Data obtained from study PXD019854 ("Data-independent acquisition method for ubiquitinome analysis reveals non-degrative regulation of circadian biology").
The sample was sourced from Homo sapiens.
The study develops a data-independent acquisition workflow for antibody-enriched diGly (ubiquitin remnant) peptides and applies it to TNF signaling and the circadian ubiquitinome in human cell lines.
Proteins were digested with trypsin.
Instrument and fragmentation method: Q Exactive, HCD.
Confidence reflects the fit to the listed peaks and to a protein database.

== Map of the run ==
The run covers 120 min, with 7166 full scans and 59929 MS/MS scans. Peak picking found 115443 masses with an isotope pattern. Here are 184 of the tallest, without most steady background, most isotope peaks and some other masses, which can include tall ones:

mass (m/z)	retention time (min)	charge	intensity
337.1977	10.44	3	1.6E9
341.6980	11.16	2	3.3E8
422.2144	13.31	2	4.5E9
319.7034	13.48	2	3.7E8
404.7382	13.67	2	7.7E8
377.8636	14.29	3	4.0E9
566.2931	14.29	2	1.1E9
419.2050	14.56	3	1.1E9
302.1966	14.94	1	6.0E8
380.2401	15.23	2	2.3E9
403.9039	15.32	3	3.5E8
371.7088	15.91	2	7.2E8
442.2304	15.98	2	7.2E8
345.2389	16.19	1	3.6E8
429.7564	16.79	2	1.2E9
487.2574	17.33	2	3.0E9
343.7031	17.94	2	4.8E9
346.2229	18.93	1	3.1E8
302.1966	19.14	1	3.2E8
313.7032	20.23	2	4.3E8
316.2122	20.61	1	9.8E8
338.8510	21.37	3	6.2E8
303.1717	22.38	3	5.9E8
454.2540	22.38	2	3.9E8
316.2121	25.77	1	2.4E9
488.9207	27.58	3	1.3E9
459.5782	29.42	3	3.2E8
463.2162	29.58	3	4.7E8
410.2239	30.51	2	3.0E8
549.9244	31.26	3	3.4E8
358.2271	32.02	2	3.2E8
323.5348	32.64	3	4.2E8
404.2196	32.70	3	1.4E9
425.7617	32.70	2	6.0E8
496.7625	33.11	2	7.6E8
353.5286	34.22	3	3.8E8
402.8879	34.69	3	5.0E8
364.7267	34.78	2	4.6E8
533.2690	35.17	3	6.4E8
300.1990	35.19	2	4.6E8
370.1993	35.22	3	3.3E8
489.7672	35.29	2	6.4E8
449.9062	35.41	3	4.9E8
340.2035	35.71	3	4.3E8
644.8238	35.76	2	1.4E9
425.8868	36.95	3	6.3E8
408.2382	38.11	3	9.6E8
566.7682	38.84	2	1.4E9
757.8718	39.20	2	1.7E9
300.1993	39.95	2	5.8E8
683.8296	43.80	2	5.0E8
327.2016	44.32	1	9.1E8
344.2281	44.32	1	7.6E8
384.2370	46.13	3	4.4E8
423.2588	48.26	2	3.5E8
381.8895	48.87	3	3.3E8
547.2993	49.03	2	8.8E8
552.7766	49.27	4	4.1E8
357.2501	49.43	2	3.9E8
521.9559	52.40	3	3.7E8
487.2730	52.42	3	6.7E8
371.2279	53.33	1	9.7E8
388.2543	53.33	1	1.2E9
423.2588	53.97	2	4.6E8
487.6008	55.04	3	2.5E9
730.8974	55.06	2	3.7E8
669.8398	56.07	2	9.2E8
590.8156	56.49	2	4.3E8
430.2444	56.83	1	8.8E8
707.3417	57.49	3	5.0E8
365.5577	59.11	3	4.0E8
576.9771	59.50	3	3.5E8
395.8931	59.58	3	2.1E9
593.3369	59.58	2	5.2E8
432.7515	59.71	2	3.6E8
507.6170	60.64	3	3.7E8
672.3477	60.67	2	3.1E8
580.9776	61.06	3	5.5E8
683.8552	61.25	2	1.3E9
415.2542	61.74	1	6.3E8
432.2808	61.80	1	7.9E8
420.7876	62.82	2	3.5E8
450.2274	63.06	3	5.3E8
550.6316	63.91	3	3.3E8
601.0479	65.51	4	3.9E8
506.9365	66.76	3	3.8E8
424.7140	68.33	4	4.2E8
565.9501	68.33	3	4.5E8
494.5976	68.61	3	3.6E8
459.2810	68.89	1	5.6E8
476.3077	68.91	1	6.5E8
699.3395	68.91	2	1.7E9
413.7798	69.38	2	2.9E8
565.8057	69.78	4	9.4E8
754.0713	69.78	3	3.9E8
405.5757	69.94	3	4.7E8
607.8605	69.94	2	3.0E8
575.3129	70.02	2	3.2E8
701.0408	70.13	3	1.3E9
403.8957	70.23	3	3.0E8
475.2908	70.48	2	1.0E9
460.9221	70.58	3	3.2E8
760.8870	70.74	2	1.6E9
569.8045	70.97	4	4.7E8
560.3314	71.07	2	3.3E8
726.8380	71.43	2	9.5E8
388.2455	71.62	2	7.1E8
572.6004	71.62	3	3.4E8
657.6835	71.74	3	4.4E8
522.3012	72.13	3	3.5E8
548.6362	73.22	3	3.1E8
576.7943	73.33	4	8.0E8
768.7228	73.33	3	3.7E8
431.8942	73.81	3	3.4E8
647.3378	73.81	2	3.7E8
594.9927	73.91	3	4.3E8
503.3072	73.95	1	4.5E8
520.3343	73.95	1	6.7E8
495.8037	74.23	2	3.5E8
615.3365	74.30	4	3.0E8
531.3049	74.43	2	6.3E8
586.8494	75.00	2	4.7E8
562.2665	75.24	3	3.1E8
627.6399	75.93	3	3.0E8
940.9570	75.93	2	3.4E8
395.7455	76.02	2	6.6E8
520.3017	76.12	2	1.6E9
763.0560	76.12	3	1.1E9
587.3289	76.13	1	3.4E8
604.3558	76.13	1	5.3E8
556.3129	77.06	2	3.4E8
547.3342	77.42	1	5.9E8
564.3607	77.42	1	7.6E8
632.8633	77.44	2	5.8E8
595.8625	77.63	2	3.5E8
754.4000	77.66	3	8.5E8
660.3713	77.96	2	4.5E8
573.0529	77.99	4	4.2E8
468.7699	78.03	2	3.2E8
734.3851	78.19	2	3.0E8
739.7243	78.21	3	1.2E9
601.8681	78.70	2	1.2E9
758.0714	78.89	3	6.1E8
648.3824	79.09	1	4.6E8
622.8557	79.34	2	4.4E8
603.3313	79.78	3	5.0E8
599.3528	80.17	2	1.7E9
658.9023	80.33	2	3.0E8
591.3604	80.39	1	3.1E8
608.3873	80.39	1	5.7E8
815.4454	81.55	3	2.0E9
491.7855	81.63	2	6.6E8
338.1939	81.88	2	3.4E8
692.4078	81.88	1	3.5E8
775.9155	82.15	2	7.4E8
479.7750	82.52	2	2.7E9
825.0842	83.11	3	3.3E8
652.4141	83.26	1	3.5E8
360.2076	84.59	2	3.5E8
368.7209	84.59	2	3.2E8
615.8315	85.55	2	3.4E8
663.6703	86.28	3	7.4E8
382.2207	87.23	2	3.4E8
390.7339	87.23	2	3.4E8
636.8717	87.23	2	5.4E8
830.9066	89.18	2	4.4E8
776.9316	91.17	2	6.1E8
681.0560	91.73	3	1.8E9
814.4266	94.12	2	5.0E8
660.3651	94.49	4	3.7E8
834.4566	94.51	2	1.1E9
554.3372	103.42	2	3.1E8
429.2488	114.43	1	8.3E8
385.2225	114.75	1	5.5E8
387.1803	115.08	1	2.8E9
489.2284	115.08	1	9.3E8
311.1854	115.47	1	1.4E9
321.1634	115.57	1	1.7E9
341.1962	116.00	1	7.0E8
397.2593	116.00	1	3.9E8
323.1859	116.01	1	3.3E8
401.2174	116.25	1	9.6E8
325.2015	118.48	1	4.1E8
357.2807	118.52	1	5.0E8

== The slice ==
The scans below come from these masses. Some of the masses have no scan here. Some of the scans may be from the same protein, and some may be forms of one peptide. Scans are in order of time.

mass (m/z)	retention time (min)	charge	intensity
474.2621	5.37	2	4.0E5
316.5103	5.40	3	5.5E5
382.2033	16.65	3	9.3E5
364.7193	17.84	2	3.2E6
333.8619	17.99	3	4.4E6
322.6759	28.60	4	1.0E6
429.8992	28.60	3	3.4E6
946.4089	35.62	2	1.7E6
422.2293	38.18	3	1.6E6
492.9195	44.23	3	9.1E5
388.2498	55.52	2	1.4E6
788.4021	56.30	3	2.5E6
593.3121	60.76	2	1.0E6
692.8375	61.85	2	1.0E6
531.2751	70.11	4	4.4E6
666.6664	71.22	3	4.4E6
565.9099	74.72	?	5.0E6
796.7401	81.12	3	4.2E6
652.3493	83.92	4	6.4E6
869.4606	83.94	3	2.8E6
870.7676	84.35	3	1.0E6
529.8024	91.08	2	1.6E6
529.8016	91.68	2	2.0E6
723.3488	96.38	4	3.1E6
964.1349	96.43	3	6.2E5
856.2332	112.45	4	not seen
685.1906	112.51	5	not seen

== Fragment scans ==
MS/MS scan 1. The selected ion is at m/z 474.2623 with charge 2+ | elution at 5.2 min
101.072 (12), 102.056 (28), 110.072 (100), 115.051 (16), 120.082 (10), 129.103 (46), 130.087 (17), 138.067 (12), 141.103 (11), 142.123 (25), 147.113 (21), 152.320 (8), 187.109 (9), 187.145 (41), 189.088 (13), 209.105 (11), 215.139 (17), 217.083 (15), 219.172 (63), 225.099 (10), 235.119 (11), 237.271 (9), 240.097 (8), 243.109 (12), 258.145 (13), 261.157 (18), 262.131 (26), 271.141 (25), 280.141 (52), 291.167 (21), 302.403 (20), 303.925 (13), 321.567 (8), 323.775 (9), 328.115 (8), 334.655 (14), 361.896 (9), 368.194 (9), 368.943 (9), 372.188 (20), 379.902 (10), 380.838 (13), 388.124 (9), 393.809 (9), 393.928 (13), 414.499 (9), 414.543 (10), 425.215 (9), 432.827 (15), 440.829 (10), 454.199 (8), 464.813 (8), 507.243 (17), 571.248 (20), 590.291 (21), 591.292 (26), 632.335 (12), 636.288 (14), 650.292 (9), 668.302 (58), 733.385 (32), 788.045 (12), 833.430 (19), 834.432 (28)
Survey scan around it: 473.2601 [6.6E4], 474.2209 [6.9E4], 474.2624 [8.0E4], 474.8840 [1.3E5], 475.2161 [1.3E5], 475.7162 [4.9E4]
Likeliest peptide: LTTK(+114.04)ENK - 0.85
Source protein: Deubiquitinase OTUD6B (OTUD6B, Q8N6M0)
Annotated peaks: 147.113 (y1) | 261.157 (y2) | 632.335 (y4) | 733.385 (y5) | 834.432 (y6) | 215.139 (b2) | 129.103 (y1-H2O) | 130.087 (y1-NH3) | 372.188 (y3-H2O) | 187.145 (a2) | 102.056 (imm(E))

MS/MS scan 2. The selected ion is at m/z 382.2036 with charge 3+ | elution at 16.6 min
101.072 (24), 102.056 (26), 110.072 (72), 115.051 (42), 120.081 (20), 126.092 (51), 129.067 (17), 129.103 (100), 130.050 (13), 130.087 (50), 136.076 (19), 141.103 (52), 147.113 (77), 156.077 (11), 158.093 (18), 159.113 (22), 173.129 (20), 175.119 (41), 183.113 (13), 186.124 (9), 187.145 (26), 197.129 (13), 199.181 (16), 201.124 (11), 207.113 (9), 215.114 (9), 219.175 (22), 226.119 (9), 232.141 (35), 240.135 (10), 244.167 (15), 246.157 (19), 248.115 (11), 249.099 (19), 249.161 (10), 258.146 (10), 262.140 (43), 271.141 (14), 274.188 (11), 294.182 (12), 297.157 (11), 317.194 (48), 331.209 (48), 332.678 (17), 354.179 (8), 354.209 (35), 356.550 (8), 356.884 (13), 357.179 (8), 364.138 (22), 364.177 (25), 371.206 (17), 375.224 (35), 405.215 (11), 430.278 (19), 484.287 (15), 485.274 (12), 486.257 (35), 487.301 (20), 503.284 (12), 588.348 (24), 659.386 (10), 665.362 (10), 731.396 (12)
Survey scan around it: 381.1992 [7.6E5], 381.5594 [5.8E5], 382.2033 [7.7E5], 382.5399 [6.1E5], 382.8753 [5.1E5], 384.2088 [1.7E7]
Likeliest peptide: NGK(+114.04)EVQLDK - 0.95
Source protein: Extracellular matrix organizing protein FRAS1 (FRAS1, Q86XX4)
Annotated peaks: 147.113 (y1) | 262.140 (y2) | 375.224 (y3) | 503.284 (y4) | 731.396 (y6) | 129.103 (y1-H2O) | 130.087 (y1-NH3) | 485.274 (y4-H2O) | 486.257 (y4-NH3) | 101.072 (imm(Q)) | 102.056 (imm(E))

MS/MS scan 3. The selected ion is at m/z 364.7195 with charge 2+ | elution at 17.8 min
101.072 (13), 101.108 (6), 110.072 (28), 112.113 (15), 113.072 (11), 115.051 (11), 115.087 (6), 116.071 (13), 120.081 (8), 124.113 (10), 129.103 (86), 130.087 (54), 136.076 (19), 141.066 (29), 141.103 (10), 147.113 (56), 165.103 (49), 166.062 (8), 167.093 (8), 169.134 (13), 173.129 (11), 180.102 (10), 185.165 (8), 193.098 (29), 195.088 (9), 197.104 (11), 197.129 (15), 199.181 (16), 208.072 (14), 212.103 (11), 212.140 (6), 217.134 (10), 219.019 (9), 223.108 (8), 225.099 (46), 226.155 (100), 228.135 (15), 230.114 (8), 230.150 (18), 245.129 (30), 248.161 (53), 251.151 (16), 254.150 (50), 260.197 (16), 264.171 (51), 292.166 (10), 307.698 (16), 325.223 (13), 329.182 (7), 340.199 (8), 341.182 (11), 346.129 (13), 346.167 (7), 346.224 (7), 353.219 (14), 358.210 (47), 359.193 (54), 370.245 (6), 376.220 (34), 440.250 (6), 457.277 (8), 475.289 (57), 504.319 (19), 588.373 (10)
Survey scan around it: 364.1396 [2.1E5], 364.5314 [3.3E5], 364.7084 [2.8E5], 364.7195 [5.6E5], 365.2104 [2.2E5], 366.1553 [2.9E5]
Likeliest peptide: (-17.03)-QLKAGTK - 0.50
Source protein: Protein virilizer homolog (VIRMA, Q69YN4), if the peptide is right
Annotated peaks: 147.113 (y1) | 248.161 (y2) | 376.220 (y4) | 504.319 (y5) | 353.219 (b3) | 129.103 (y1-H2O) | 130.087 (y1-NH3) | 230.150 (y2-H2O) | 358.210 (y4-H2O) | 359.193 (y4-NH3) | 180.102 (y4-NH3^2) | 197.129 (a2) | 325.223 (a3) | 212.103 (internal AGT-H2O) | 230.114 (internal AGT) | 370.245 (internal LKAG) | 101.072 (imm(Q)) | 101.108 (imm(K))

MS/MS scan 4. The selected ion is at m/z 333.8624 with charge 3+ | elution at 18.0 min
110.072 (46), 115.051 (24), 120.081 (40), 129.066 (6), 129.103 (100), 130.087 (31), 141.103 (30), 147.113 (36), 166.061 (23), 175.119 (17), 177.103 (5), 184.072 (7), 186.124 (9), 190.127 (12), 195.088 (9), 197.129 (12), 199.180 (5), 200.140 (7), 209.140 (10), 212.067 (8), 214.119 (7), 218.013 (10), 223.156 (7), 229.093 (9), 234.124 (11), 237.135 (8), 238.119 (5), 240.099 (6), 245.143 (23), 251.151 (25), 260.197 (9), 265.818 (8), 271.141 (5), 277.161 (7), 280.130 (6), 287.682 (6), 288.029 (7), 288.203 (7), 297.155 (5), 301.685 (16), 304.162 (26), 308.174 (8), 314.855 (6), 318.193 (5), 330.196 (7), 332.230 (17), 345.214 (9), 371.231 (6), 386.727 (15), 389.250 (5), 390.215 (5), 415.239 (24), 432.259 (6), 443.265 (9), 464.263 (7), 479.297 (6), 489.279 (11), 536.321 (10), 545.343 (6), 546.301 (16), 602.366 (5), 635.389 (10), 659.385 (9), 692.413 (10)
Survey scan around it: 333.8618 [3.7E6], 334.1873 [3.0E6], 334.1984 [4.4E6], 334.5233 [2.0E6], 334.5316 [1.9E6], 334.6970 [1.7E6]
Likeliest peptide: IHGVGFK(+114.04)K - 0.95
Source protein: Large ribosomal subunit protein eL31 (RPL31, P62899)
Annotated peaks: 147.113 (y1) | 389.250 (y2) | 536.321 (y3) | 692.413 (y5) | 251.151 (b2) | 308.174 (b3) | 464.263 (b5) | 129.103 (y1-H2O) | 130.087 (y1-NH3) | 223.156 (a2) | 214.119 (internal GVG) | 546.301 (internal VGFK(+114.04)) | 110.072 (imm(H)) | 120.081 (imm(F))

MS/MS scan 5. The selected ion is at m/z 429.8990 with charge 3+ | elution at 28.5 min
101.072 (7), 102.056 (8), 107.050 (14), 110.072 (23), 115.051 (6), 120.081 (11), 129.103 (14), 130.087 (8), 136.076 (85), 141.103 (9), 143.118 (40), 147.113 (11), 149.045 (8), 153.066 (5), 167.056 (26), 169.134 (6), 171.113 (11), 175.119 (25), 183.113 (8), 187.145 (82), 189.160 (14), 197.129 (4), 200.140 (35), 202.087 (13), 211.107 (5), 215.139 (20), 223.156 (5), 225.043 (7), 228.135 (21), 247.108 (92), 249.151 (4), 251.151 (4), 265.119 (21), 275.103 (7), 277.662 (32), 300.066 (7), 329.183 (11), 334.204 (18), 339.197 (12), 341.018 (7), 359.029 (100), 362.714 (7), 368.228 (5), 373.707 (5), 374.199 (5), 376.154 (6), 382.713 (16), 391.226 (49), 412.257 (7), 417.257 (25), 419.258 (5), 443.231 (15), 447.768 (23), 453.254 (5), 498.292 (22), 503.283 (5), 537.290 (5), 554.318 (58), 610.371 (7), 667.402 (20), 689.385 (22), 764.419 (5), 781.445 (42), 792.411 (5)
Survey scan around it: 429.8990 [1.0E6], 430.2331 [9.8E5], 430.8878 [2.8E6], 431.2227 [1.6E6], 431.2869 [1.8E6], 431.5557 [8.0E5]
Likeliest peptide: EYTINIHK(+114.04)R - 0.99
Source protein: Large ribosomal subunit protein eL31 (RPL31, P62899)
Annotated peaks: 175.119 (y1) | 417.257 (y2) | 554.318 (y3) | 277.662 (y3^2) | 667.402 (y4) | 334.204 (y4^2) | 781.445 (y5) | 391.226 (y5^2) | 447.768 (y6^2) | 498.292 (y7^2) | 537.290 (y3-NH3) | 764.419 (y5-NH3) | 382.713 (y5-NH3^2) | 275.103 (b2-H2O) | 376.154 (b3-H2O) | 102.056 (a1) | 265.119 (a2) | 187.145 (internal TI-CO) | 197.129 (internal TI-H2O) | 200.140 (internal IN-CO) | 215.139 (internal TI) | 223.156 (internal IH-CO) | 228.135 (internal IN) | 251.151 (internal IH) | 329.183 (internal TIN) | 110.072 (imm(H)) | 136.076 (imm(Y))

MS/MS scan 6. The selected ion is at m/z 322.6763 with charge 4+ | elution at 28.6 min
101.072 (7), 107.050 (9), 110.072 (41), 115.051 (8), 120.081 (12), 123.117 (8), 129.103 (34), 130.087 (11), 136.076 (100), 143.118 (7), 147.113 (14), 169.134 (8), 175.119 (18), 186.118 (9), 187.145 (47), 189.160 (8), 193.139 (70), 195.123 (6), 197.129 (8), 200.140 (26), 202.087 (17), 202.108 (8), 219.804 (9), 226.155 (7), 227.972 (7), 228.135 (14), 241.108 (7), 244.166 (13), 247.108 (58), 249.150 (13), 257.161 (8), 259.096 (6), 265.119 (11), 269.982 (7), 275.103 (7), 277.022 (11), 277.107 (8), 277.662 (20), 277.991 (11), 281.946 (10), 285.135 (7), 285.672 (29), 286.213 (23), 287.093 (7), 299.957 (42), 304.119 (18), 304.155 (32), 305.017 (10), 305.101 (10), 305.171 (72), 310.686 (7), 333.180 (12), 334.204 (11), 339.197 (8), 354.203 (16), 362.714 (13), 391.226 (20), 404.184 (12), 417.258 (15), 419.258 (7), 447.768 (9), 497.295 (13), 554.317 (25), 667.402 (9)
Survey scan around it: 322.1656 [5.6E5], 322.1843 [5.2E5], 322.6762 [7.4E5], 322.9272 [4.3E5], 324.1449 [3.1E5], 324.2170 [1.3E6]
Same neutral mass as scan 5, in a different charge state and at about the same time. Shared peaks include scan 5's y1, y2, y3, y3^2, y4, y4^2, y5^2 and y6^2.
Likeliest peptide: EYTINIHK(+114.04)R - 0.99
Source protein: Large ribosomal subunit protein eL31 (RPL31, P62899)
Annotated peaks: 175.119 (y1) | 417.258 (y2) | 554.317 (y3) | 277.662 (y3^2) | 667.402 (y4) | 334.204 (y4^2) | 391.226 (y5^2) | 447.768 (y6^2) | 275.103 (b2-H2O) | 265.119 (a2) | 110.072 (imm(H)) | 136.076 (imm(Y))

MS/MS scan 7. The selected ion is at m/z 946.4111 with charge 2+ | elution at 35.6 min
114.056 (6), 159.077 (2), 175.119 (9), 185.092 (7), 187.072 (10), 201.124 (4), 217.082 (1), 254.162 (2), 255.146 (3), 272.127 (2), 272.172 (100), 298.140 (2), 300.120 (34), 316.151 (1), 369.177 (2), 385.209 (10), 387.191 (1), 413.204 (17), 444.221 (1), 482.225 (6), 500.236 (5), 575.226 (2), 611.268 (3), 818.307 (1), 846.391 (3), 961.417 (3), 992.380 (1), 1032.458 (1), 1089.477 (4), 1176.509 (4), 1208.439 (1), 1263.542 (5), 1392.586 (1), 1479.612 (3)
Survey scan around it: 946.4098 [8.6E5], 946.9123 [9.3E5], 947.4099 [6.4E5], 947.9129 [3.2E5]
Likeliest peptide: (+42.01)-AADISESSGADC(+57.02)K(+114.04)GDPR - 0.99
Source protein: Density-regulated protein (DENR, O43583)
Annotated peaks: 175.119 (y1) | 272.172 (y2) | 444.221 (y4) | 846.391 (y6) | 961.417 (y7) | 1032.458 (y8) | 1089.477 (y9) | 1176.509 (y10) | 1263.542 (y11) | 1392.586 (y12) | 1479.612 (y13) | 114.056 (b1) | 185.092 (b2) | 300.120 (b3) | 413.204 (b4) | 500.236 (b5) | 254.162 (y2-H2O) | 255.146 (y2-NH3) | 482.225 (b5-H2O) | 611.268 (b6-H2O) | 272.127 (a3) | 385.209 (a4) | 159.077 (internal AD-CO) | 187.072 (internal AD) | 201.124 (internal IS) | 217.082 (internal SE) | 298.140 (internal DIS-H2O) | 316.151 (internal DIS) | 387.191 (internal ADIS) | 575.226 (internal DC(+57.02)K(+114.04)G)

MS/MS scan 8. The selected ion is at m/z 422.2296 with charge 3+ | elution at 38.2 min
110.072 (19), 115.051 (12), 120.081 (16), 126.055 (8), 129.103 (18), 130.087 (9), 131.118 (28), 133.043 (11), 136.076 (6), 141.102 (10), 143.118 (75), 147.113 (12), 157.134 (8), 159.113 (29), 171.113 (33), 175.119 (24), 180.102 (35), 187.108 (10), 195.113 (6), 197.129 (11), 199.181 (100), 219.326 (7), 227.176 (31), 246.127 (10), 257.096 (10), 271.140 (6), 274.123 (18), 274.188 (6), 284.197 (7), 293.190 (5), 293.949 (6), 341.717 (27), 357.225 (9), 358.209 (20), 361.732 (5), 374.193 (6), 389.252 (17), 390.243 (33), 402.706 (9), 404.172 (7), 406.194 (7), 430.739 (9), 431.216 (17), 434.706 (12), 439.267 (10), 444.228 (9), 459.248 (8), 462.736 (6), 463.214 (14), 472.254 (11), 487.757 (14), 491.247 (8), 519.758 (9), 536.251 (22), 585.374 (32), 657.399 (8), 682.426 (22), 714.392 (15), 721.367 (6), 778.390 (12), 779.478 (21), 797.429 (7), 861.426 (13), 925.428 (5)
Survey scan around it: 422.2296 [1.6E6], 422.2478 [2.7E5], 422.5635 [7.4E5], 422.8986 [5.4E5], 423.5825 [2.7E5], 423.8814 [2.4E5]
Likeliest peptide: LLIM(+15.99)K(+114.04)DM(+15.99)VR - 0.99
Source protein: BTB/POZ domain-containing protein 7 (BTBD7, Q9P203)
Annotated peaks: 175.119 (y1) | 274.188 (y2) | 536.251 (y4) | 778.390 (y5) | 925.428 (y6) | 463.214 (y6^2) | 519.758 (y7^2) | 227.176 (b2) | 357.225 (y3-CH4SO) | 472.254 (y4-CH4SO) | 714.392 (y5-CH4SO) | 861.426 (y6-CH4SO) | 431.216 (y6-CH4SO^2) | 487.757 (y7-CH4SO^2) | 199.181 (a2)

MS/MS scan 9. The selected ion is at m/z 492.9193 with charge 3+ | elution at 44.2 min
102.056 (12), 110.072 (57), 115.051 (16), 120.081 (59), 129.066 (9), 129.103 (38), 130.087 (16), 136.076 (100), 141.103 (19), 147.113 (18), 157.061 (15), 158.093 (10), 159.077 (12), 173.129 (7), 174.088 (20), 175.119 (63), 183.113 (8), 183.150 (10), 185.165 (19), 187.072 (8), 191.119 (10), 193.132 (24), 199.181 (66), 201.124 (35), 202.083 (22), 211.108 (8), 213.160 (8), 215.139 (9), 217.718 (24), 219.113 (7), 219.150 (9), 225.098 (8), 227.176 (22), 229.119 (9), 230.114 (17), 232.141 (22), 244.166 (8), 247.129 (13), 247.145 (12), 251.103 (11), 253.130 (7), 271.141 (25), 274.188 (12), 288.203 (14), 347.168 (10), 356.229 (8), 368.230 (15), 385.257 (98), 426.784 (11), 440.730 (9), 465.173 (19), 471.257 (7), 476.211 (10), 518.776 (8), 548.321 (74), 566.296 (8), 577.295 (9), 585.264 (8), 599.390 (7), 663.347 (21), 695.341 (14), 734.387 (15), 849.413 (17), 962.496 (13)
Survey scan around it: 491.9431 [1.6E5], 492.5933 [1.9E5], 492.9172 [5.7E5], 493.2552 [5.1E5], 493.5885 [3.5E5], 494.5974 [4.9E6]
Likeliest peptide: NSAK(+114.04)LDADYPLR - 0.99
Source protein: Density-regulated protein (DENR, O43583)
Annotated peaks: 175.119 (y1) | 288.203 (y2) | 385.257 (y3) | 193.132 (y3^2) | 548.321 (y4) | 663.347 (y5) | 734.387 (y6) | 849.413 (y7) | 962.496 (y8) | 202.083 (b2) | 158.093 (y1-NH3) | 368.230 (y3-NH3) | 174.088 (a2) | 471.257 (internal K(+114.04)LD) | 136.076 (imm(Y))

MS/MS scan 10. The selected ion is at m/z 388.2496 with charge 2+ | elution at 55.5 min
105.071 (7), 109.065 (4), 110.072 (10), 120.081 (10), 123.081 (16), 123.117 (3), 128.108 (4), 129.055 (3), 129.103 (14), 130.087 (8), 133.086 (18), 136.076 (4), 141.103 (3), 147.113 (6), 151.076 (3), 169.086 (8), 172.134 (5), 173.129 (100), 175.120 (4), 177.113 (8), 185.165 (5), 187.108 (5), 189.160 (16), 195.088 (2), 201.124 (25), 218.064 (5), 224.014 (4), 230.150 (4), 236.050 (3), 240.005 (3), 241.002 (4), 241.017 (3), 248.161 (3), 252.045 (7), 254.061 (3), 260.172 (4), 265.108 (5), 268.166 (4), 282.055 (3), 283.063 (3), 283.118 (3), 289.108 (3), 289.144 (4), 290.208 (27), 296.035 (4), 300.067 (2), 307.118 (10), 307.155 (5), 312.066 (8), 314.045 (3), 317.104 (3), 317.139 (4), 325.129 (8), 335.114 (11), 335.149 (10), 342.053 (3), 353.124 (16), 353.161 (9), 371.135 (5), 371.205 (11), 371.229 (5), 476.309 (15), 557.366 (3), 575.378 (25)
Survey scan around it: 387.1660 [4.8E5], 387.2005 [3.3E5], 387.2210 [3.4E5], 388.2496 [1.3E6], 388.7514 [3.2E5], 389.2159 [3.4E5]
Likeliest peptide: unknown

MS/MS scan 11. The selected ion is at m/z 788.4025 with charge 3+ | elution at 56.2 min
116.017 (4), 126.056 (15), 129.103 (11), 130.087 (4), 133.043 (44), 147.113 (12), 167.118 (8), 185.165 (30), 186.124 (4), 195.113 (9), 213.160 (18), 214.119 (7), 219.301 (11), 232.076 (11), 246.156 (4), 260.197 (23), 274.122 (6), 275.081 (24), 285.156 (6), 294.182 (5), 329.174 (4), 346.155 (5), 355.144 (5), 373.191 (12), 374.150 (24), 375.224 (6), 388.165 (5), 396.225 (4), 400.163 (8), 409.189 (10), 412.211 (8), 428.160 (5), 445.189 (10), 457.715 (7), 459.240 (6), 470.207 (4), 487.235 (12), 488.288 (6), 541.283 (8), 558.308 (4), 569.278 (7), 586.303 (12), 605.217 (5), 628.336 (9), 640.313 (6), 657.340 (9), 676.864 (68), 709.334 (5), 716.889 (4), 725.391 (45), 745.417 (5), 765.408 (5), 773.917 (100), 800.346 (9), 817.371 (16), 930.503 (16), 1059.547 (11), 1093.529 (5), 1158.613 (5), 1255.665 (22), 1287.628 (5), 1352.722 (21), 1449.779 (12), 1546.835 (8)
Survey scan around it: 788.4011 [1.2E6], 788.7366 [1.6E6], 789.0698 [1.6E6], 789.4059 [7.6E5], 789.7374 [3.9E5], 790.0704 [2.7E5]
Likeliest peptide: VLC(+57.02)NVAC(+57.02)PPPPVEGQQK(+114.04)DLK - 0.99
Source protein: Protein virilizer homolog (VIRMA, Q69YN4)
Annotated peaks: 147.113 (y1) | 260.197 (y2) | 375.224 (y3) | 745.417 (y5) | 930.503 (y7) | 1059.547 (y8) | 1158.613 (y9) | 1255.665 (y10) | 628.336 (y10^2) | 1352.722 (y11) | 676.864 (y11^2) | 1449.779 (y12) | 725.391 (y12^2) | 1546.835 (y13) | 773.917 (y13^2) | 213.160 (b2) | 373.191 (b3) | 487.235 (b4) | 586.303 (b5) | 657.340 (b6) | 817.371 (b7) | 129.103 (y1-H2O) | 130.087 (y1-NH3) | 765.408 (y13-NH3^2) | 470.207 (b4-NH3) | 569.278 (b5-NH3) | 640.313 (b6-NH3) | 800.346 (b7-NH3) | 1287.628 (b12-NH3) | 185.165 (a2) | 459.240 (a4) | 558.308 (a5) | 167.118 (internal PP-CO) | 186.124 (internal NV-CO) | 195.113 (internal PP) | 214.119 (internal NV) | 232.076 (internal AC(+57.02)) | 274.122 (internal LC(+57.02)) | 275.081 (internal C(+57.02)N) | 285.156 (internal NVA) | 294.182 (internal PPV) | 355.144 (internal C(+57.02)PP) | 374.150 (internal C(+57.02)NV) | 388.165 (internal LC(+57.02)N) | 445.189 (internal C(+57.02)NVA) | 488.288 (internal PPPPV) | 133.043 (imm(C(cam)))

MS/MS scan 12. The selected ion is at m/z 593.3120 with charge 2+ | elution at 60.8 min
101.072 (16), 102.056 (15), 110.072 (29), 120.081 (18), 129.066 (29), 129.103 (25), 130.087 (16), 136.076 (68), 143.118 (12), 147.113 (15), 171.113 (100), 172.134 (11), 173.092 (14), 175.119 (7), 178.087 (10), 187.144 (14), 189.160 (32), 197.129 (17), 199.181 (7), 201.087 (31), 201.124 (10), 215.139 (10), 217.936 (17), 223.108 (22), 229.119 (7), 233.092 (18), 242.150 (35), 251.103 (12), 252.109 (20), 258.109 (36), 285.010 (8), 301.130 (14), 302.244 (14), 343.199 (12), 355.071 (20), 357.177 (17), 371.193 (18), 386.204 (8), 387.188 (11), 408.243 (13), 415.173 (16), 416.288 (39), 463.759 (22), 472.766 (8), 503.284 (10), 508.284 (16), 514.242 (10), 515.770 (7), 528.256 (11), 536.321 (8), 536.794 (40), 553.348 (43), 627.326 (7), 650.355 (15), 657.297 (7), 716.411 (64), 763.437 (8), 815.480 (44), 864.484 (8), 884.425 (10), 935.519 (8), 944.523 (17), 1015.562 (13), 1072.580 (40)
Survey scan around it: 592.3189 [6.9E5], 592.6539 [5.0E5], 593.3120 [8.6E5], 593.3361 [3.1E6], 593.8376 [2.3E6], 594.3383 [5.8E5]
Likeliest peptide: YSATLFVQEK - 0.99
Source protein: Rabenosyn-5 (RBSN, Q9H1K0)
Annotated peaks: 147.113 (y1) | 503.284 (y4) | 650.355 (y5) | 763.437 (y6) | 864.484 (y7) | 935.519 (y8) | 251.103 (b2) | 129.103 (y1-H2O) | 130.087 (y1-NH3) | 386.204 (y3-H2O) | 387.188 (y3-NH3) | 233.092 (b2-H2O) | 223.108 (a2) | 101.072 (imm(Q)) | 102.056 (imm(E)) | 120.081 (imm(F)) | 136.076 (imm(Y))

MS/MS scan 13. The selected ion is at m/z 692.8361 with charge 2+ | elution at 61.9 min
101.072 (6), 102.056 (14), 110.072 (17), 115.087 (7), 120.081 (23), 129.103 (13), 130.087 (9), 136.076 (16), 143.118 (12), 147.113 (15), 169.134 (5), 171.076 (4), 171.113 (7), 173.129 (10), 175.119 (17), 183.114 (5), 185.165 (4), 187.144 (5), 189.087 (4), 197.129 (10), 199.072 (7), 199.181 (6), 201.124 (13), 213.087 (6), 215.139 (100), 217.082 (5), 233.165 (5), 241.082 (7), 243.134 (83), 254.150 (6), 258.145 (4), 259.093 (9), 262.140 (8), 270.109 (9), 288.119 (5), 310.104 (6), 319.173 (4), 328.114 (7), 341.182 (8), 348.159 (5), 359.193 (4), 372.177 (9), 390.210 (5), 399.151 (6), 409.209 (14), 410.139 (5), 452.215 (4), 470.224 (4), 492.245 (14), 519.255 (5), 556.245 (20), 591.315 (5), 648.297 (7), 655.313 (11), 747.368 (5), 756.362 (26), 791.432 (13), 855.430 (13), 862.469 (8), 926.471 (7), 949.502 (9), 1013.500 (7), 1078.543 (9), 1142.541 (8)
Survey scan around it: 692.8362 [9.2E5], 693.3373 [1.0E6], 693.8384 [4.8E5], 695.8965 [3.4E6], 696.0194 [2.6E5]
Likeliest peptide: LEESAVTVM(+15.99)FDK - 0.99
Source protein: Methionine adenosyltransferase 2 subunit beta (MAT2B, Q9NZL9)
Annotated peaks: 147.113 (y1) | 262.140 (y2) | 409.209 (y3) | 556.245 (y4) | 655.313 (y5) | 756.362 (y6) | 855.430 (y7) | 926.471 (y8) | 1013.500 (y9) | 1142.541 (y10) | 243.134 (b2) | 372.177 (b3) | 129.103 (y1-H2O) | 130.087 (y1-NH3) | 492.245 (y4-CH4SO) | 591.315 (y5-CH4SO) | 791.432 (y7-CH4SO) | 862.469 (y8-CH4SO) | 949.502 (y9-CH4SO) | 1078.543 (y10-CH4SO) | 215.139 (a2) | 143.118 (internal AV-CO) | 171.113 (internal AV) | 173.129 (internal VT-CO) | 183.114 (internal VT-H2O) | 189.087 (internal ES-CO) | 199.072 (internal ES-H2O) | 201.124 (internal VT) | 217.082 (internal ES) | 241.082 (internal EE-H2O) | 258.145 (internal SAV) | 259.093 (internal EE) | 270.109 (internal ESA-H2O) | 288.119 (internal ESA) | 348.159 (internal TVM(+15.99)) | 359.193 (internal SAVT) | 410.139 (internal M(+15.99)FD) | 102.056 (imm(E)) | 120.081 (imm(F))

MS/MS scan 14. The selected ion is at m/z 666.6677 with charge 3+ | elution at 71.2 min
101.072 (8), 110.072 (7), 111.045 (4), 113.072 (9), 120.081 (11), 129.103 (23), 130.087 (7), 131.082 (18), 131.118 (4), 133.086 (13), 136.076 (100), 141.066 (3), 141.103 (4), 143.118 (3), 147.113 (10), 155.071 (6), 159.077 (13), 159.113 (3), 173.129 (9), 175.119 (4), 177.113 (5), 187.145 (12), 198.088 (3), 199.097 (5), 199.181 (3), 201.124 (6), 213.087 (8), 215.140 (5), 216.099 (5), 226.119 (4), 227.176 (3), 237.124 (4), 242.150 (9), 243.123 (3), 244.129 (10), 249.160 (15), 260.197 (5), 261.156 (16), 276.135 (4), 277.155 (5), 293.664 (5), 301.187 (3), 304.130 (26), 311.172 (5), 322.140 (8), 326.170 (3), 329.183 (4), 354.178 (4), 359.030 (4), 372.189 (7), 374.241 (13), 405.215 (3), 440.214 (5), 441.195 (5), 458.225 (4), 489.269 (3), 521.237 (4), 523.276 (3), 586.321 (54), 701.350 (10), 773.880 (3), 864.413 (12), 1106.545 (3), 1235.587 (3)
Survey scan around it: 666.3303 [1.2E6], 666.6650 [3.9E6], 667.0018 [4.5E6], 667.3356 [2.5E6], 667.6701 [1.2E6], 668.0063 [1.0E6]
Likeliest peptide: GTYLQSIEK(+114.04)YDPDLNK - 0.99
Source protein: Kelch-like protein 23 (KLHL23, Q8NBE8)
Annotated peaks: 147.113 (y1) | 261.156 (y2) | 131.082 (y2^2) | 374.241 (y3) | 489.269 (y4) | 586.321 (y5) | 293.664 (y5^2) | 701.350 (y6) | 864.413 (y7) | 1106.545 (y8) | 1235.587 (y9) | 159.077 (b2) | 322.140 (b3) | 129.103 (y1-H2O) | 130.087 (y1-NH3) | 244.129 (y2-NH3) | 773.880 (y12-NH3^2) | 141.066 (b2-H2O) | 304.130 (b3-H2O) | 173.129 (internal SI-CO) | 198.088 (internal QS-H2O) | 201.124 (internal SI) | 213.087 (internal DP) | 216.099 (internal QS) | 242.150 (internal LQ) | 249.160 (internal YL-CO) | 277.155 (internal YL) | 311.172 (internal LQS-H2O) | 326.170 (internal PDL) | 329.183 (internal LQS) | 354.178 (internal EK(+114.04)-H2O) | 372.189 (internal EK(+114.04)) | 405.215 (internal YLQ) | 440.214 (internal PDLN) | 458.225 (internal QSIE) | 521.237 (internal K(+114.04)YD) | 101.072 (imm(Q)) | 136.076 (imm(Y))

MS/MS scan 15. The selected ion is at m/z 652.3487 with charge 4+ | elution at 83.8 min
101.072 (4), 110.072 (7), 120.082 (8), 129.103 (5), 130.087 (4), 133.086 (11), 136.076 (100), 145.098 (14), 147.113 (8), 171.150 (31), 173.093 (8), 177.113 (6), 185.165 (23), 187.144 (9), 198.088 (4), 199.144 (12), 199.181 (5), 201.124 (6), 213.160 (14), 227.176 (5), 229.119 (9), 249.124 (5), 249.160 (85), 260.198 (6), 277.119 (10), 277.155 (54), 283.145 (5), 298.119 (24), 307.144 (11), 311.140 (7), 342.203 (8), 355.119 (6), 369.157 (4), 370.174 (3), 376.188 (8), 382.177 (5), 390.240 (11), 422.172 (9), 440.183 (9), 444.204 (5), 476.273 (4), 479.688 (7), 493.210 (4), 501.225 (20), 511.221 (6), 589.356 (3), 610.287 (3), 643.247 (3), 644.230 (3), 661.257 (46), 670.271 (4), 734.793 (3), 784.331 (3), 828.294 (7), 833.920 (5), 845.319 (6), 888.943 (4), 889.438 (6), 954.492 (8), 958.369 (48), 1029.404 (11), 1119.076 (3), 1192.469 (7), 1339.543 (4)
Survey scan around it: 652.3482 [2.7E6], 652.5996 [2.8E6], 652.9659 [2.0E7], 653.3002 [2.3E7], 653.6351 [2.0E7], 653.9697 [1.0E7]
Likeliest peptide: VVTAGSAILQK(+114.04)C(+57.02)HFYEVLSEIK - 0.90
Source protein: Protein virilizer homolog (VIRMA, Q69YN4)
Annotated peaks: 147.113 (y1) | 260.198 (y2) | 476.273 (y4) | 589.356 (y5) | 833.920 (y12^2) | 954.492 (y14^2) | 199.144 (b2) | 129.103 (y1-H2O) | 130.087 (y1-NH3) | 888.943 (y13-H2O^2) | 889.438 (y13-NH3^2) | 171.150 (a2) | 342.203 (internal EVL) | 422.172 (internal FYE-H2O) | 440.183 (internal FYE) | 101.072 (imm(Q)) | 110.072 (imm(H)) | 120.082 (imm(F)) | 136.076 (imm(Y))

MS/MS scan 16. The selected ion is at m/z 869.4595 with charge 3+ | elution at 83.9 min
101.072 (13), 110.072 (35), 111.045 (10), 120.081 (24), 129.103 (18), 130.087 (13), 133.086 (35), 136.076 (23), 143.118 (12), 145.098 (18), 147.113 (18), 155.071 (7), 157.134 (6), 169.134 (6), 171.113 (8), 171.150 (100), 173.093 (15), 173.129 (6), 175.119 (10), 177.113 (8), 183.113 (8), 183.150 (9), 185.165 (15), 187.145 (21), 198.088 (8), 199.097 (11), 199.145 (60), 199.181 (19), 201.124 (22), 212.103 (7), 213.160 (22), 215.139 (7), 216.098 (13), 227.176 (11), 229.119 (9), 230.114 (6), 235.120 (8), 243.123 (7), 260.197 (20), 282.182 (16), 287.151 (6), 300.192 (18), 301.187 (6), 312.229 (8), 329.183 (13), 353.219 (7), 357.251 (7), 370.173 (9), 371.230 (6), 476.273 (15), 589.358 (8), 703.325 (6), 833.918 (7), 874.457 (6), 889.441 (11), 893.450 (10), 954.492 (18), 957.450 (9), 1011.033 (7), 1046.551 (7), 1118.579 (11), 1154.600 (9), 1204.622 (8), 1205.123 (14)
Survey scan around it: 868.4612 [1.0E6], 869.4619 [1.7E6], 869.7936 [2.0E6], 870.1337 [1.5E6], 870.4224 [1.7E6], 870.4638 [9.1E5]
Same neutral mass as scan 15, at another charge and at about the same time. Recurring here: scan 15's b2, y1, y2, y4, y5, y12^2 and y14^2.
Likeliest peptide: VVTAGSAILQK(+114.04)C(+57.02)HFYEVLSEIK - 0.99
Source protein: Protein virilizer homolog (VIRMA, Q69YN4)
Annotated peaks: 147.113 (y1) | 260.197 (y2) | 476.273 (y4) | 589.358 (y5) | 833.918 (y12^2) | 954.492 (y14^2) | 1011.033 (y15^2) | 1046.551 (y16^2) | 1118.579 (y18^2) | 1204.622 (y20^2) | 199.145 (b2) | 300.192 (b3) | 371.230 (b4) | 129.103 (y1-H2O) | 130.087 (y1-NH3) | 889.441 (y13-NH3^2) | 282.182 (b3-H2O) | 353.219 (b4-H2O) | 171.150 (a2) | 145.098 (internal TA-CO) | 173.093 (internal TA) | 173.129 (internal VT-CO) | 183.113 (internal VT-H2O) | 185.165 (internal VL-CO) | 198.088 (internal AGS-H2O) | 199.181 (internal IL-CO) | 201.124 (internal VT) | 212.103 (internal TAG-H2O) | 213.160 (internal VL) | 216.098 (internal AGS) | 227.176 (internal IL) | 229.119 (internal EV) | 230.114 (internal TAG) | 329.183 (internal VTAG) | 101.072 (imm(Q)) | 110.072 (imm(H)) | 120.081 (imm(F)) | 136.076 (imm(Y)) | 1205.123 (y20^2 M+1)

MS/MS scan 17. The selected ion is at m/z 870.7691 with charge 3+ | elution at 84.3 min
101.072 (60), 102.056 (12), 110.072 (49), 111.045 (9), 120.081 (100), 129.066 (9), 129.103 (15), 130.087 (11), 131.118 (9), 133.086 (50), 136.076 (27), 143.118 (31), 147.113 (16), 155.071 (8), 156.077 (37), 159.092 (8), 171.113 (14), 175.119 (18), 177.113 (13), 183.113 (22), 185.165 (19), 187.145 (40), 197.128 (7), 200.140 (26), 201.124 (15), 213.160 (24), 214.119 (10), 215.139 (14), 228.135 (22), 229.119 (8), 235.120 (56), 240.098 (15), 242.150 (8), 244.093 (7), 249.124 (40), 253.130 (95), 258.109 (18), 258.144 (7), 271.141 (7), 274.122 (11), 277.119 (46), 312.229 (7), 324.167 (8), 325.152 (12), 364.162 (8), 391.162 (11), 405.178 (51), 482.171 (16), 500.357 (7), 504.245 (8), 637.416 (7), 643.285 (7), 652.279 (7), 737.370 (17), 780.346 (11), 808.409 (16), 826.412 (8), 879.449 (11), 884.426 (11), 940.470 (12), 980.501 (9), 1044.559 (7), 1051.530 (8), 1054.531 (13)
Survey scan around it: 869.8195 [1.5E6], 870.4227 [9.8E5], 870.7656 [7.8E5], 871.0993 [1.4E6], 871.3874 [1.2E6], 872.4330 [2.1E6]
Likeliest peptide: FEQVNLLDSNAVHHIIHDFQPH - 0.90
Source protein: Methionine adenosyltransferase 2 subunit beta (MAT2B, Q9NZL9)
Annotated peaks: 156.077 (y1) | 253.130 (y2) | 643.285 (y5) | 780.346 (y6) | 826.412 (y14^2) | 940.470 (y16^2) | 277.119 (b2) | 405.178 (b3) | 504.245 (b4) | 235.120 (y2-H2O) | 364.162 (y3-NH3) | 249.124 (a2) | 391.162 (internal DFQ) | 101.072 (imm(Q)) | 102.056 (imm(E)) | 110.072 (imm(H)) | 120.081 (imm(F))

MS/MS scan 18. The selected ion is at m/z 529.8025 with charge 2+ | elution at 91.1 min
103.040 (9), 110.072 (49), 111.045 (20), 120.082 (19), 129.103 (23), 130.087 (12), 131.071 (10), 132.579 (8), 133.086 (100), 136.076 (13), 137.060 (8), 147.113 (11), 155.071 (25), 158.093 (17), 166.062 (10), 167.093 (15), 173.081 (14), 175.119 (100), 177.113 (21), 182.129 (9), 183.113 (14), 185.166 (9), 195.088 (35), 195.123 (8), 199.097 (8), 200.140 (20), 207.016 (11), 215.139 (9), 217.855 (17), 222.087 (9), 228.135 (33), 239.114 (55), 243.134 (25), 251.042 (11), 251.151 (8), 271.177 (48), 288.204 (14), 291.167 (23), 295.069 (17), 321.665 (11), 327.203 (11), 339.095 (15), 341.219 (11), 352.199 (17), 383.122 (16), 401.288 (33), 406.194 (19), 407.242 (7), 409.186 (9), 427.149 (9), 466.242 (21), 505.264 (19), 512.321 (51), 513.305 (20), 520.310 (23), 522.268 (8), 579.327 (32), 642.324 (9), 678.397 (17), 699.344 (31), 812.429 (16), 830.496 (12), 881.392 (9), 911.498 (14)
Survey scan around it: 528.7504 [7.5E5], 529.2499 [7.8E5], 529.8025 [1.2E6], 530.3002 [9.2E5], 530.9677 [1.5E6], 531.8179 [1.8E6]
Likeliest peptide: KAALEK(+114.04)ER - 0.45
Source protein: Deubiquitinase OTUD6B (OTUD6B, Q8N6M0), if the peptide is right
Annotated peaks: 175.119 (y1) | 200.140 (b2) | 271.177 (b3) | 513.305 (b5) | 158.093 (y1-NH3) | 182.129 (b2-H2O) | 183.113 (b2-NH3)

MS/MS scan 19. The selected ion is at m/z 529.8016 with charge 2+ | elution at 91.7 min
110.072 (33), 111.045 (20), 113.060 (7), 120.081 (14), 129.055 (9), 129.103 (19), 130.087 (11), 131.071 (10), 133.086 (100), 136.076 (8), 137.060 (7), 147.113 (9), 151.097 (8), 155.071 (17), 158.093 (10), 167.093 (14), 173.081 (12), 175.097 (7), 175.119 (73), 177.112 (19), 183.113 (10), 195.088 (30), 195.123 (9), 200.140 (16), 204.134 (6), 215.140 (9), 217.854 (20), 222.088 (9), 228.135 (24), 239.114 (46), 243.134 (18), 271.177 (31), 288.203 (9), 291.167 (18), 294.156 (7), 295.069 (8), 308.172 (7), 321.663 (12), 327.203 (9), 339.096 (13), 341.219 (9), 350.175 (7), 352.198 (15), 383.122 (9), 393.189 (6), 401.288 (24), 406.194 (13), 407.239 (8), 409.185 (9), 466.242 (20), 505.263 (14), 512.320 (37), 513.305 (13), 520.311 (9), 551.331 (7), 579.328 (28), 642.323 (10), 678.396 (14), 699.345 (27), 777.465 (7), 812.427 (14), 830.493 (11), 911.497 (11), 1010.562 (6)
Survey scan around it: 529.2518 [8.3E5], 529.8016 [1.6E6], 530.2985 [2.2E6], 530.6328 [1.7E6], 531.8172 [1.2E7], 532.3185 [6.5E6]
Likeliest peptide: KAALEK(+114.04)ER - 0.50
Source protein: Deubiquitinase OTUD6B (OTUD6B, Q8N6M0), if the peptide is right
Annotated peaks: 175.119 (y1) | 200.140 (b2) | 271.177 (b3) | 513.305 (b5) | 158.093 (y1-NH3) | 183.113 (b2-NH3)

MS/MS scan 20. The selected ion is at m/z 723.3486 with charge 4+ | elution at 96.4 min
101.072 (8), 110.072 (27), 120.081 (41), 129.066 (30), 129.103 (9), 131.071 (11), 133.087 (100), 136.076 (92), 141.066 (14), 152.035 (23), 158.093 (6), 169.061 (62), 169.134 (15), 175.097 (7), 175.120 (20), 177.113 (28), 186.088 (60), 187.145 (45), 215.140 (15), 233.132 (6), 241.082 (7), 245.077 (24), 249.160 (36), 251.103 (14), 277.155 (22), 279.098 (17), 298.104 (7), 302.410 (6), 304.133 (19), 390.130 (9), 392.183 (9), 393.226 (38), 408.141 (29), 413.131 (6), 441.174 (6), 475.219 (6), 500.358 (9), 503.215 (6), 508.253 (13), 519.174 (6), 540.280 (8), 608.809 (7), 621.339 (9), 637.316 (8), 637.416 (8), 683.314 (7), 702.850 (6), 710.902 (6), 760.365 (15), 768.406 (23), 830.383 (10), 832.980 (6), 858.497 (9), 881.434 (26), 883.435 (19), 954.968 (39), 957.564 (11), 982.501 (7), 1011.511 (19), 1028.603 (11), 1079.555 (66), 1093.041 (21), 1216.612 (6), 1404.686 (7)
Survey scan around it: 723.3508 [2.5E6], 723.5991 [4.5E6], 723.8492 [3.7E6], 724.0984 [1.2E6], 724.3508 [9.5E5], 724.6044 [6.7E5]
Likeliest peptide: GQEDYIYLFK(+114.04)DSTHPVDFLDAFR - 0.99
Source protein: Kelch-like protein 23 (KLHL23, Q8NBE8)
Annotated peaks: 175.120 (y1) | 393.226 (y3) | 508.253 (y4) | 621.339 (y5) | 768.406 (y6) | 883.435 (y7) | 982.501 (y8) | 1079.555 (y9) | 540.280 (y9^2) | 1216.612 (y10) | 608.809 (y10^2) | 1404.686 (y12) | 702.850 (y12^2) | 760.365 (y13^2) | 881.434 (y14^2) | 954.968 (y15^2) | 1011.511 (y16^2) | 1093.041 (y17^2) | 186.088 (b2) | 169.061 (b2-NH3) | 298.104 (b3-NH3) | 413.131 (b4-NH3) | 158.093 (a2) | 245.077 (internal ED) | 249.160 (internal YI-CO) | 251.103 (internal DY-CO) | 277.155 (internal YI) | 279.098 (internal DY) | 390.130 (internal EDY-H2O) | 392.183 (internal DYI) | 408.141 (internal EDY) | 441.174 (internal DSTH) | 101.072 (imm(Q)) | 110.072 (imm(H)) | 120.081 (imm(F)) | 136.076 (imm(Y))

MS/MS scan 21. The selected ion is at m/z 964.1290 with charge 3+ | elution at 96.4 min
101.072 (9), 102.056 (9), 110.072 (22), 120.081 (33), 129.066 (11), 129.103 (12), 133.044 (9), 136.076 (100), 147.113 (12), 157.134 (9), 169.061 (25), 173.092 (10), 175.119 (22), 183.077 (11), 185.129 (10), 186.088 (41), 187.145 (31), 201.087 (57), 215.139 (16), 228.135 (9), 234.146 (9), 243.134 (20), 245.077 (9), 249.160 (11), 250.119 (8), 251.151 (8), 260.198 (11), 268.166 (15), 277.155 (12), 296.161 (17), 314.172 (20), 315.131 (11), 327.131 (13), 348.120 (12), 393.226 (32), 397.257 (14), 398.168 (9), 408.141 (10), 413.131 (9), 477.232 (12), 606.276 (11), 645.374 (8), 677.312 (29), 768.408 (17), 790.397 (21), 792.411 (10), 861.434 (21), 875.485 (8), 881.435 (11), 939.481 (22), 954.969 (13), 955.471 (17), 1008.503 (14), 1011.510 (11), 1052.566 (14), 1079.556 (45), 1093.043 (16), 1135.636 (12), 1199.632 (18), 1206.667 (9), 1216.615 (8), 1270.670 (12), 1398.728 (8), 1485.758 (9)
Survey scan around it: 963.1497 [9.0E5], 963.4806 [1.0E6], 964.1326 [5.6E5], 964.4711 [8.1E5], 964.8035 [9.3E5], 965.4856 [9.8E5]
The same neutral mass as scan 20, at another charge and at about the same time. Recurring here: that scan's y3, y6, y9, y10, y14^2, y15^2, y16^2 and y17^2.
Likeliest peptide: GQEDYIYLFK(+114.04)DSTHPVDFLDAFR - 0.99
Source protein: Kelch-like protein 23 (KLHL23, Q8NBE8)
Annotated peaks: 175.119 (y1) | 393.226 (y3) | 768.408 (y6) | 1079.556 (y9) | 1216.615 (y10) | 881.435 (y14^2) | 954.969 (y15^2) | 1011.510 (y16^2) | 1093.043 (y17^2) | 186.088 (b2) | 315.131 (b3) | 169.061 (b2-NH3) | 413.131 (b4-NH3) | 408.141 (internal EDY) | 101.072 (imm(Q)) | 102.056 (imm(E)) | 110.072 (imm(H)) | 120.081 (imm(F)) | 136.076 (imm(Y)) | 955.471 (y15^2 M+1)

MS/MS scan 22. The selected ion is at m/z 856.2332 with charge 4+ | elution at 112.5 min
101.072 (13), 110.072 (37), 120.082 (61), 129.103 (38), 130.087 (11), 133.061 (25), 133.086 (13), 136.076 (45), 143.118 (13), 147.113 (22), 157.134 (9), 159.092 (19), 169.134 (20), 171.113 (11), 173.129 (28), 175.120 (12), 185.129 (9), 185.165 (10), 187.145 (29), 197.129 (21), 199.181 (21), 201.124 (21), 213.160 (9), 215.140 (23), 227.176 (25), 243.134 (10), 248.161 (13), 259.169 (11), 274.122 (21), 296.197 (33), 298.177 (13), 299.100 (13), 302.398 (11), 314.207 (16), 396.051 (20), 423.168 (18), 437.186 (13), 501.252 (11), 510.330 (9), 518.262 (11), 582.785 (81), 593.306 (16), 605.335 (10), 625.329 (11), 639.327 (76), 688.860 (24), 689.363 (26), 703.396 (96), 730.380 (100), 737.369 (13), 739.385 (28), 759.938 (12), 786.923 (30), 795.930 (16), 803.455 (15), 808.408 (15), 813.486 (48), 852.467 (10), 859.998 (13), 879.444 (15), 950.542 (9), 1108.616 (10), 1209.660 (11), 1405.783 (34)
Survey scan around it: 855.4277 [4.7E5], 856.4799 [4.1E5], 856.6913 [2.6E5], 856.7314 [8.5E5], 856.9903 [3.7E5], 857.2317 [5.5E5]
Likeliest peptide: YLHSHHFLELVTLLLSIPVTSAHPGVLQATK - 0.99
Source protein: Protein virilizer homolog (VIRMA, Q69YN4)
Annotated peaks: 147.113 (y1) | 248.161 (y2) | 813.486 (y8) | 950.542 (y9) | 1108.616 (y11) | 1209.660 (y12) | 605.335 (y12^2) | 1405.783 (y14) | 703.396 (y14^2) | 759.938 (y15^2) | 803.455 (y16^2) | 859.998 (y17^2) | 501.252 (b4) | 518.262 (b8^2) | 582.785 (b9^2) | 639.327 (b10^2) | 688.860 (b11^2) | 739.385 (b12^2) | 795.930 (b13^2) | 852.467 (b14^2) | 129.103 (y1-H2O) | 130.087 (y1-NH3) | 730.380 (b12-H2O^2) | 786.923 (b13-H2O^2) | 169.134 (internal PV-CO) | 173.129 (internal VT-CO) | 185.165 (internal LV-CO) | 187.145 (internal TL-CO) | 197.129 (internal PV) | 199.181 (internal LL-CO) | 201.124 (internal VT) | 213.160 (internal LV) | 215.140 (internal TL) | 227.176 (internal LL) | 243.134 (internal LE) | 296.197 (internal LVT-H2O) | 298.177 (internal SIP) | 314.207 (internal LVT) | 593.306 (internal PVTSAH) | 101.072 (imm(Q)) | 110.072 (imm(H)) | 120.082 (imm(F)) | 136.076 (imm(Y)) | 689.363 (b11^2 M+1)

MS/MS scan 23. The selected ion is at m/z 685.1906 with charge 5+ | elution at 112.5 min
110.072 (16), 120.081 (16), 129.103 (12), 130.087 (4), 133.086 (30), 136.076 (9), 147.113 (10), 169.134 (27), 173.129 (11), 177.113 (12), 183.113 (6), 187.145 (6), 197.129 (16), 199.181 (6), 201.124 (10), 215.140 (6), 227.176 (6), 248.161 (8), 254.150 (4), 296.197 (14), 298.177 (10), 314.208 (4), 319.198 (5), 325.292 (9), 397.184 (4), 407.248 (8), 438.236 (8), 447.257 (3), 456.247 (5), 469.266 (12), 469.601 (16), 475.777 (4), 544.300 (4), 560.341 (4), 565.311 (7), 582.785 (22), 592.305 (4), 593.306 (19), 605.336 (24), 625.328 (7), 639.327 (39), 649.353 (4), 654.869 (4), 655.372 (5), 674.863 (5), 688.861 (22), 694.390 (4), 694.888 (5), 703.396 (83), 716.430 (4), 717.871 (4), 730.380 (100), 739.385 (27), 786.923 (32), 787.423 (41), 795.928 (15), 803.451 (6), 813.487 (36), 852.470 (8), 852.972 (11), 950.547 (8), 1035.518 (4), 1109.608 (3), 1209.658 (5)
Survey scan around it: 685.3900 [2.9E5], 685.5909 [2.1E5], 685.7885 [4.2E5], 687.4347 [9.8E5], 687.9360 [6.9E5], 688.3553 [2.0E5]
Same neutral mass as scan 22, in a different charge state and at about the same time. The peaks in common include that scan's y1, y2, y8, y9, y12, y12^2, y14^2 and y16^2.
Likeliest peptide: YLHSHHFLELVTLLLSIPVTSAHPGVLQATK - 0.90
Source protein: Protein virilizer homolog (VIRMA, Q69YN4)
Annotated peaks: 147.113 (y1) | 248.161 (y2) | 319.198 (y3) | 447.257 (y4) | 560.341 (y5) | 716.430 (y7) | 813.487 (y8) | 407.248 (y8^2) | 950.547 (y9) | 475.777 (y9^2) | 1209.658 (y12) | 605.336 (y12^2) | 654.869 (y13^2) | 703.396 (y14^2) | 469.266 (y14^3) | 803.451 (y16^2) | 1035.518 (b8) | 582.785 (b9^2) | 639.327 (b10^2) | 688.861 (b11^2) | 739.385 (b12^2) | 795.928 (b13^2) | 852.470 (b14^2) | 129.103 (y1-H2O) | 130.087 (y1-NH3) | 694.390 (y14-H2O^2) | 694.888 (y14-NH3^2) | 730.380 (b12-H2O^2) | 786.923 (b13-H2O^2) | 169.134 (internal PV-CO) | 173.129 (internal VT-CO) | 183.113 (internal VT-H2O) | 187.145 (internal TL-CO) | 197.129 (internal PV) | 199.181 (internal LL-CO) | 201.124 (internal VT) | 215.140 (internal TL) | 227.176 (internal LL) | 254.150 (internal PGV) | 296.197 (internal LVT-H2O) | 298.177 (internal SIP) | 314.208 (internal LVT) | 397.184 (internal TSAH) | 456.247 (internal PVTSA) | 593.306 (internal PVTSAH) | 110.072 (imm(H)) | 120.081 (imm(F)) | 136.076 (imm(Y)) | 469.601 (y14^3 M+1) | 655.372 (y13^2 M+1) | 787.423 (b13-H2O^2 M+1) | 852.972 (b14^2 M+1)

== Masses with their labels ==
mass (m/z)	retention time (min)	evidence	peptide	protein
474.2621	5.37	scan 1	LTTK(+114.04)ENK	OTUD6B
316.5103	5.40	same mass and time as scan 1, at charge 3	LTTK(+114.04)ENK	OTUD6B
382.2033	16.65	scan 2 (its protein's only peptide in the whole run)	NGK(+114.04)EVQLDK	FRAS1 (rests on one peptide)
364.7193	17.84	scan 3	(-17.03)-QLKAGTK (uncertain)	VIRMA, if the peptide is right
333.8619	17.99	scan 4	IHGVGFK(+114.04)K	RPL31
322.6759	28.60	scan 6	EYTINIHK(+114.04)R	RPL31
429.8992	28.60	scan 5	EYTINIHK(+114.04)R	RPL31
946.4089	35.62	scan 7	(+42.01)-AADISESSGADC(+57.02)K(+114.04)GDPR	DENR
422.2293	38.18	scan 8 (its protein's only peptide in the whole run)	LLIM(+15.99)K(+114.04)DM(+15.99)VR	BTBD7 (rests on one peptide)
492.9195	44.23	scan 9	NSAK(+114.04)LDADYPLR	DENR
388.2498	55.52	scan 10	unlabelled	-
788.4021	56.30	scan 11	VLC(+57.02)NVAC(+57.02)PPPPVEGQQK(+114.04)DLK	VIRMA
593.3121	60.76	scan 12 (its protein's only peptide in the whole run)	YSATLFVQEK	RBSN (rests on one peptide)
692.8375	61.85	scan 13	LEESAVTVM(+15.99)FDK	MAT2B
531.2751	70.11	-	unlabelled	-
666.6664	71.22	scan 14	GTYLQSIEK(+114.04)YDPDLNK	KLHL23
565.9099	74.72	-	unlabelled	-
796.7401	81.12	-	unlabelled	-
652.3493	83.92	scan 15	VVTAGSAILQK(+114.04)C(+57.02)HFYEVLSEIK	VIRMA
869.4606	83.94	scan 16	VVTAGSAILQK(+114.04)C(+57.02)HFYEVLSEIK	VIRMA
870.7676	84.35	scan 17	FEQVNLLDSNAVHHIIHDFQPH	MAT2B
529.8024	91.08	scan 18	KAALEK(+114.04)ER (only a guess)	OTUD6B, if the peptide is right
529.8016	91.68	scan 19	KAALEK(+114.04)ER (only a guess)	OTUD6B, if the peptide is right
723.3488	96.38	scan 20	GQEDYIYLFK(+114.04)DSTHPVDFLDAFR	KLHL23
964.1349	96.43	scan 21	GQEDYIYLFK(+114.04)DSTHPVDFLDAFR	KLHL23
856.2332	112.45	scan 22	YLHSHHFLELVTLLLSIPVTSAHPGVLQATK	VIRMA
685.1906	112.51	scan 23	YLHSHHFLELVTLLLSIPVTSAHPGVLQATK	VIRMA

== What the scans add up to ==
- Scans 4, 5 and 6: 2 peptides of Large ribosomal subunit protein eL31 (RPL31, P62899). These scans cover residues 24-40 of its 125 residues.
- Scans 7 and 9: 2 peptides of Density-regulated protein (DENR, O43583). These scans cover residues 2-30 of its 198 residues.
- Scans 11, 15, 16, 22 and 23: 3 peptides of Protein virilizer homolog (VIRMA, Q69YN4). These scans cover residues 546-567, 675-705 and 936-955 of its 1812 residues. Scan 3 may belong here too.
- Scans 13 and 17: 2 peptides of Methionine adenosyltransferase 2 subunit beta (MAT2B, Q9NZL9). These scans cover residues 67-88 and 192-203 of its 334 residues.
- Scans 14, 20 and 21: 2 peptides of Kelch-like protein 23 (KLHL23, Q8NBE8). These scans cover residues 5-27 and 521-536 of its 558 residues.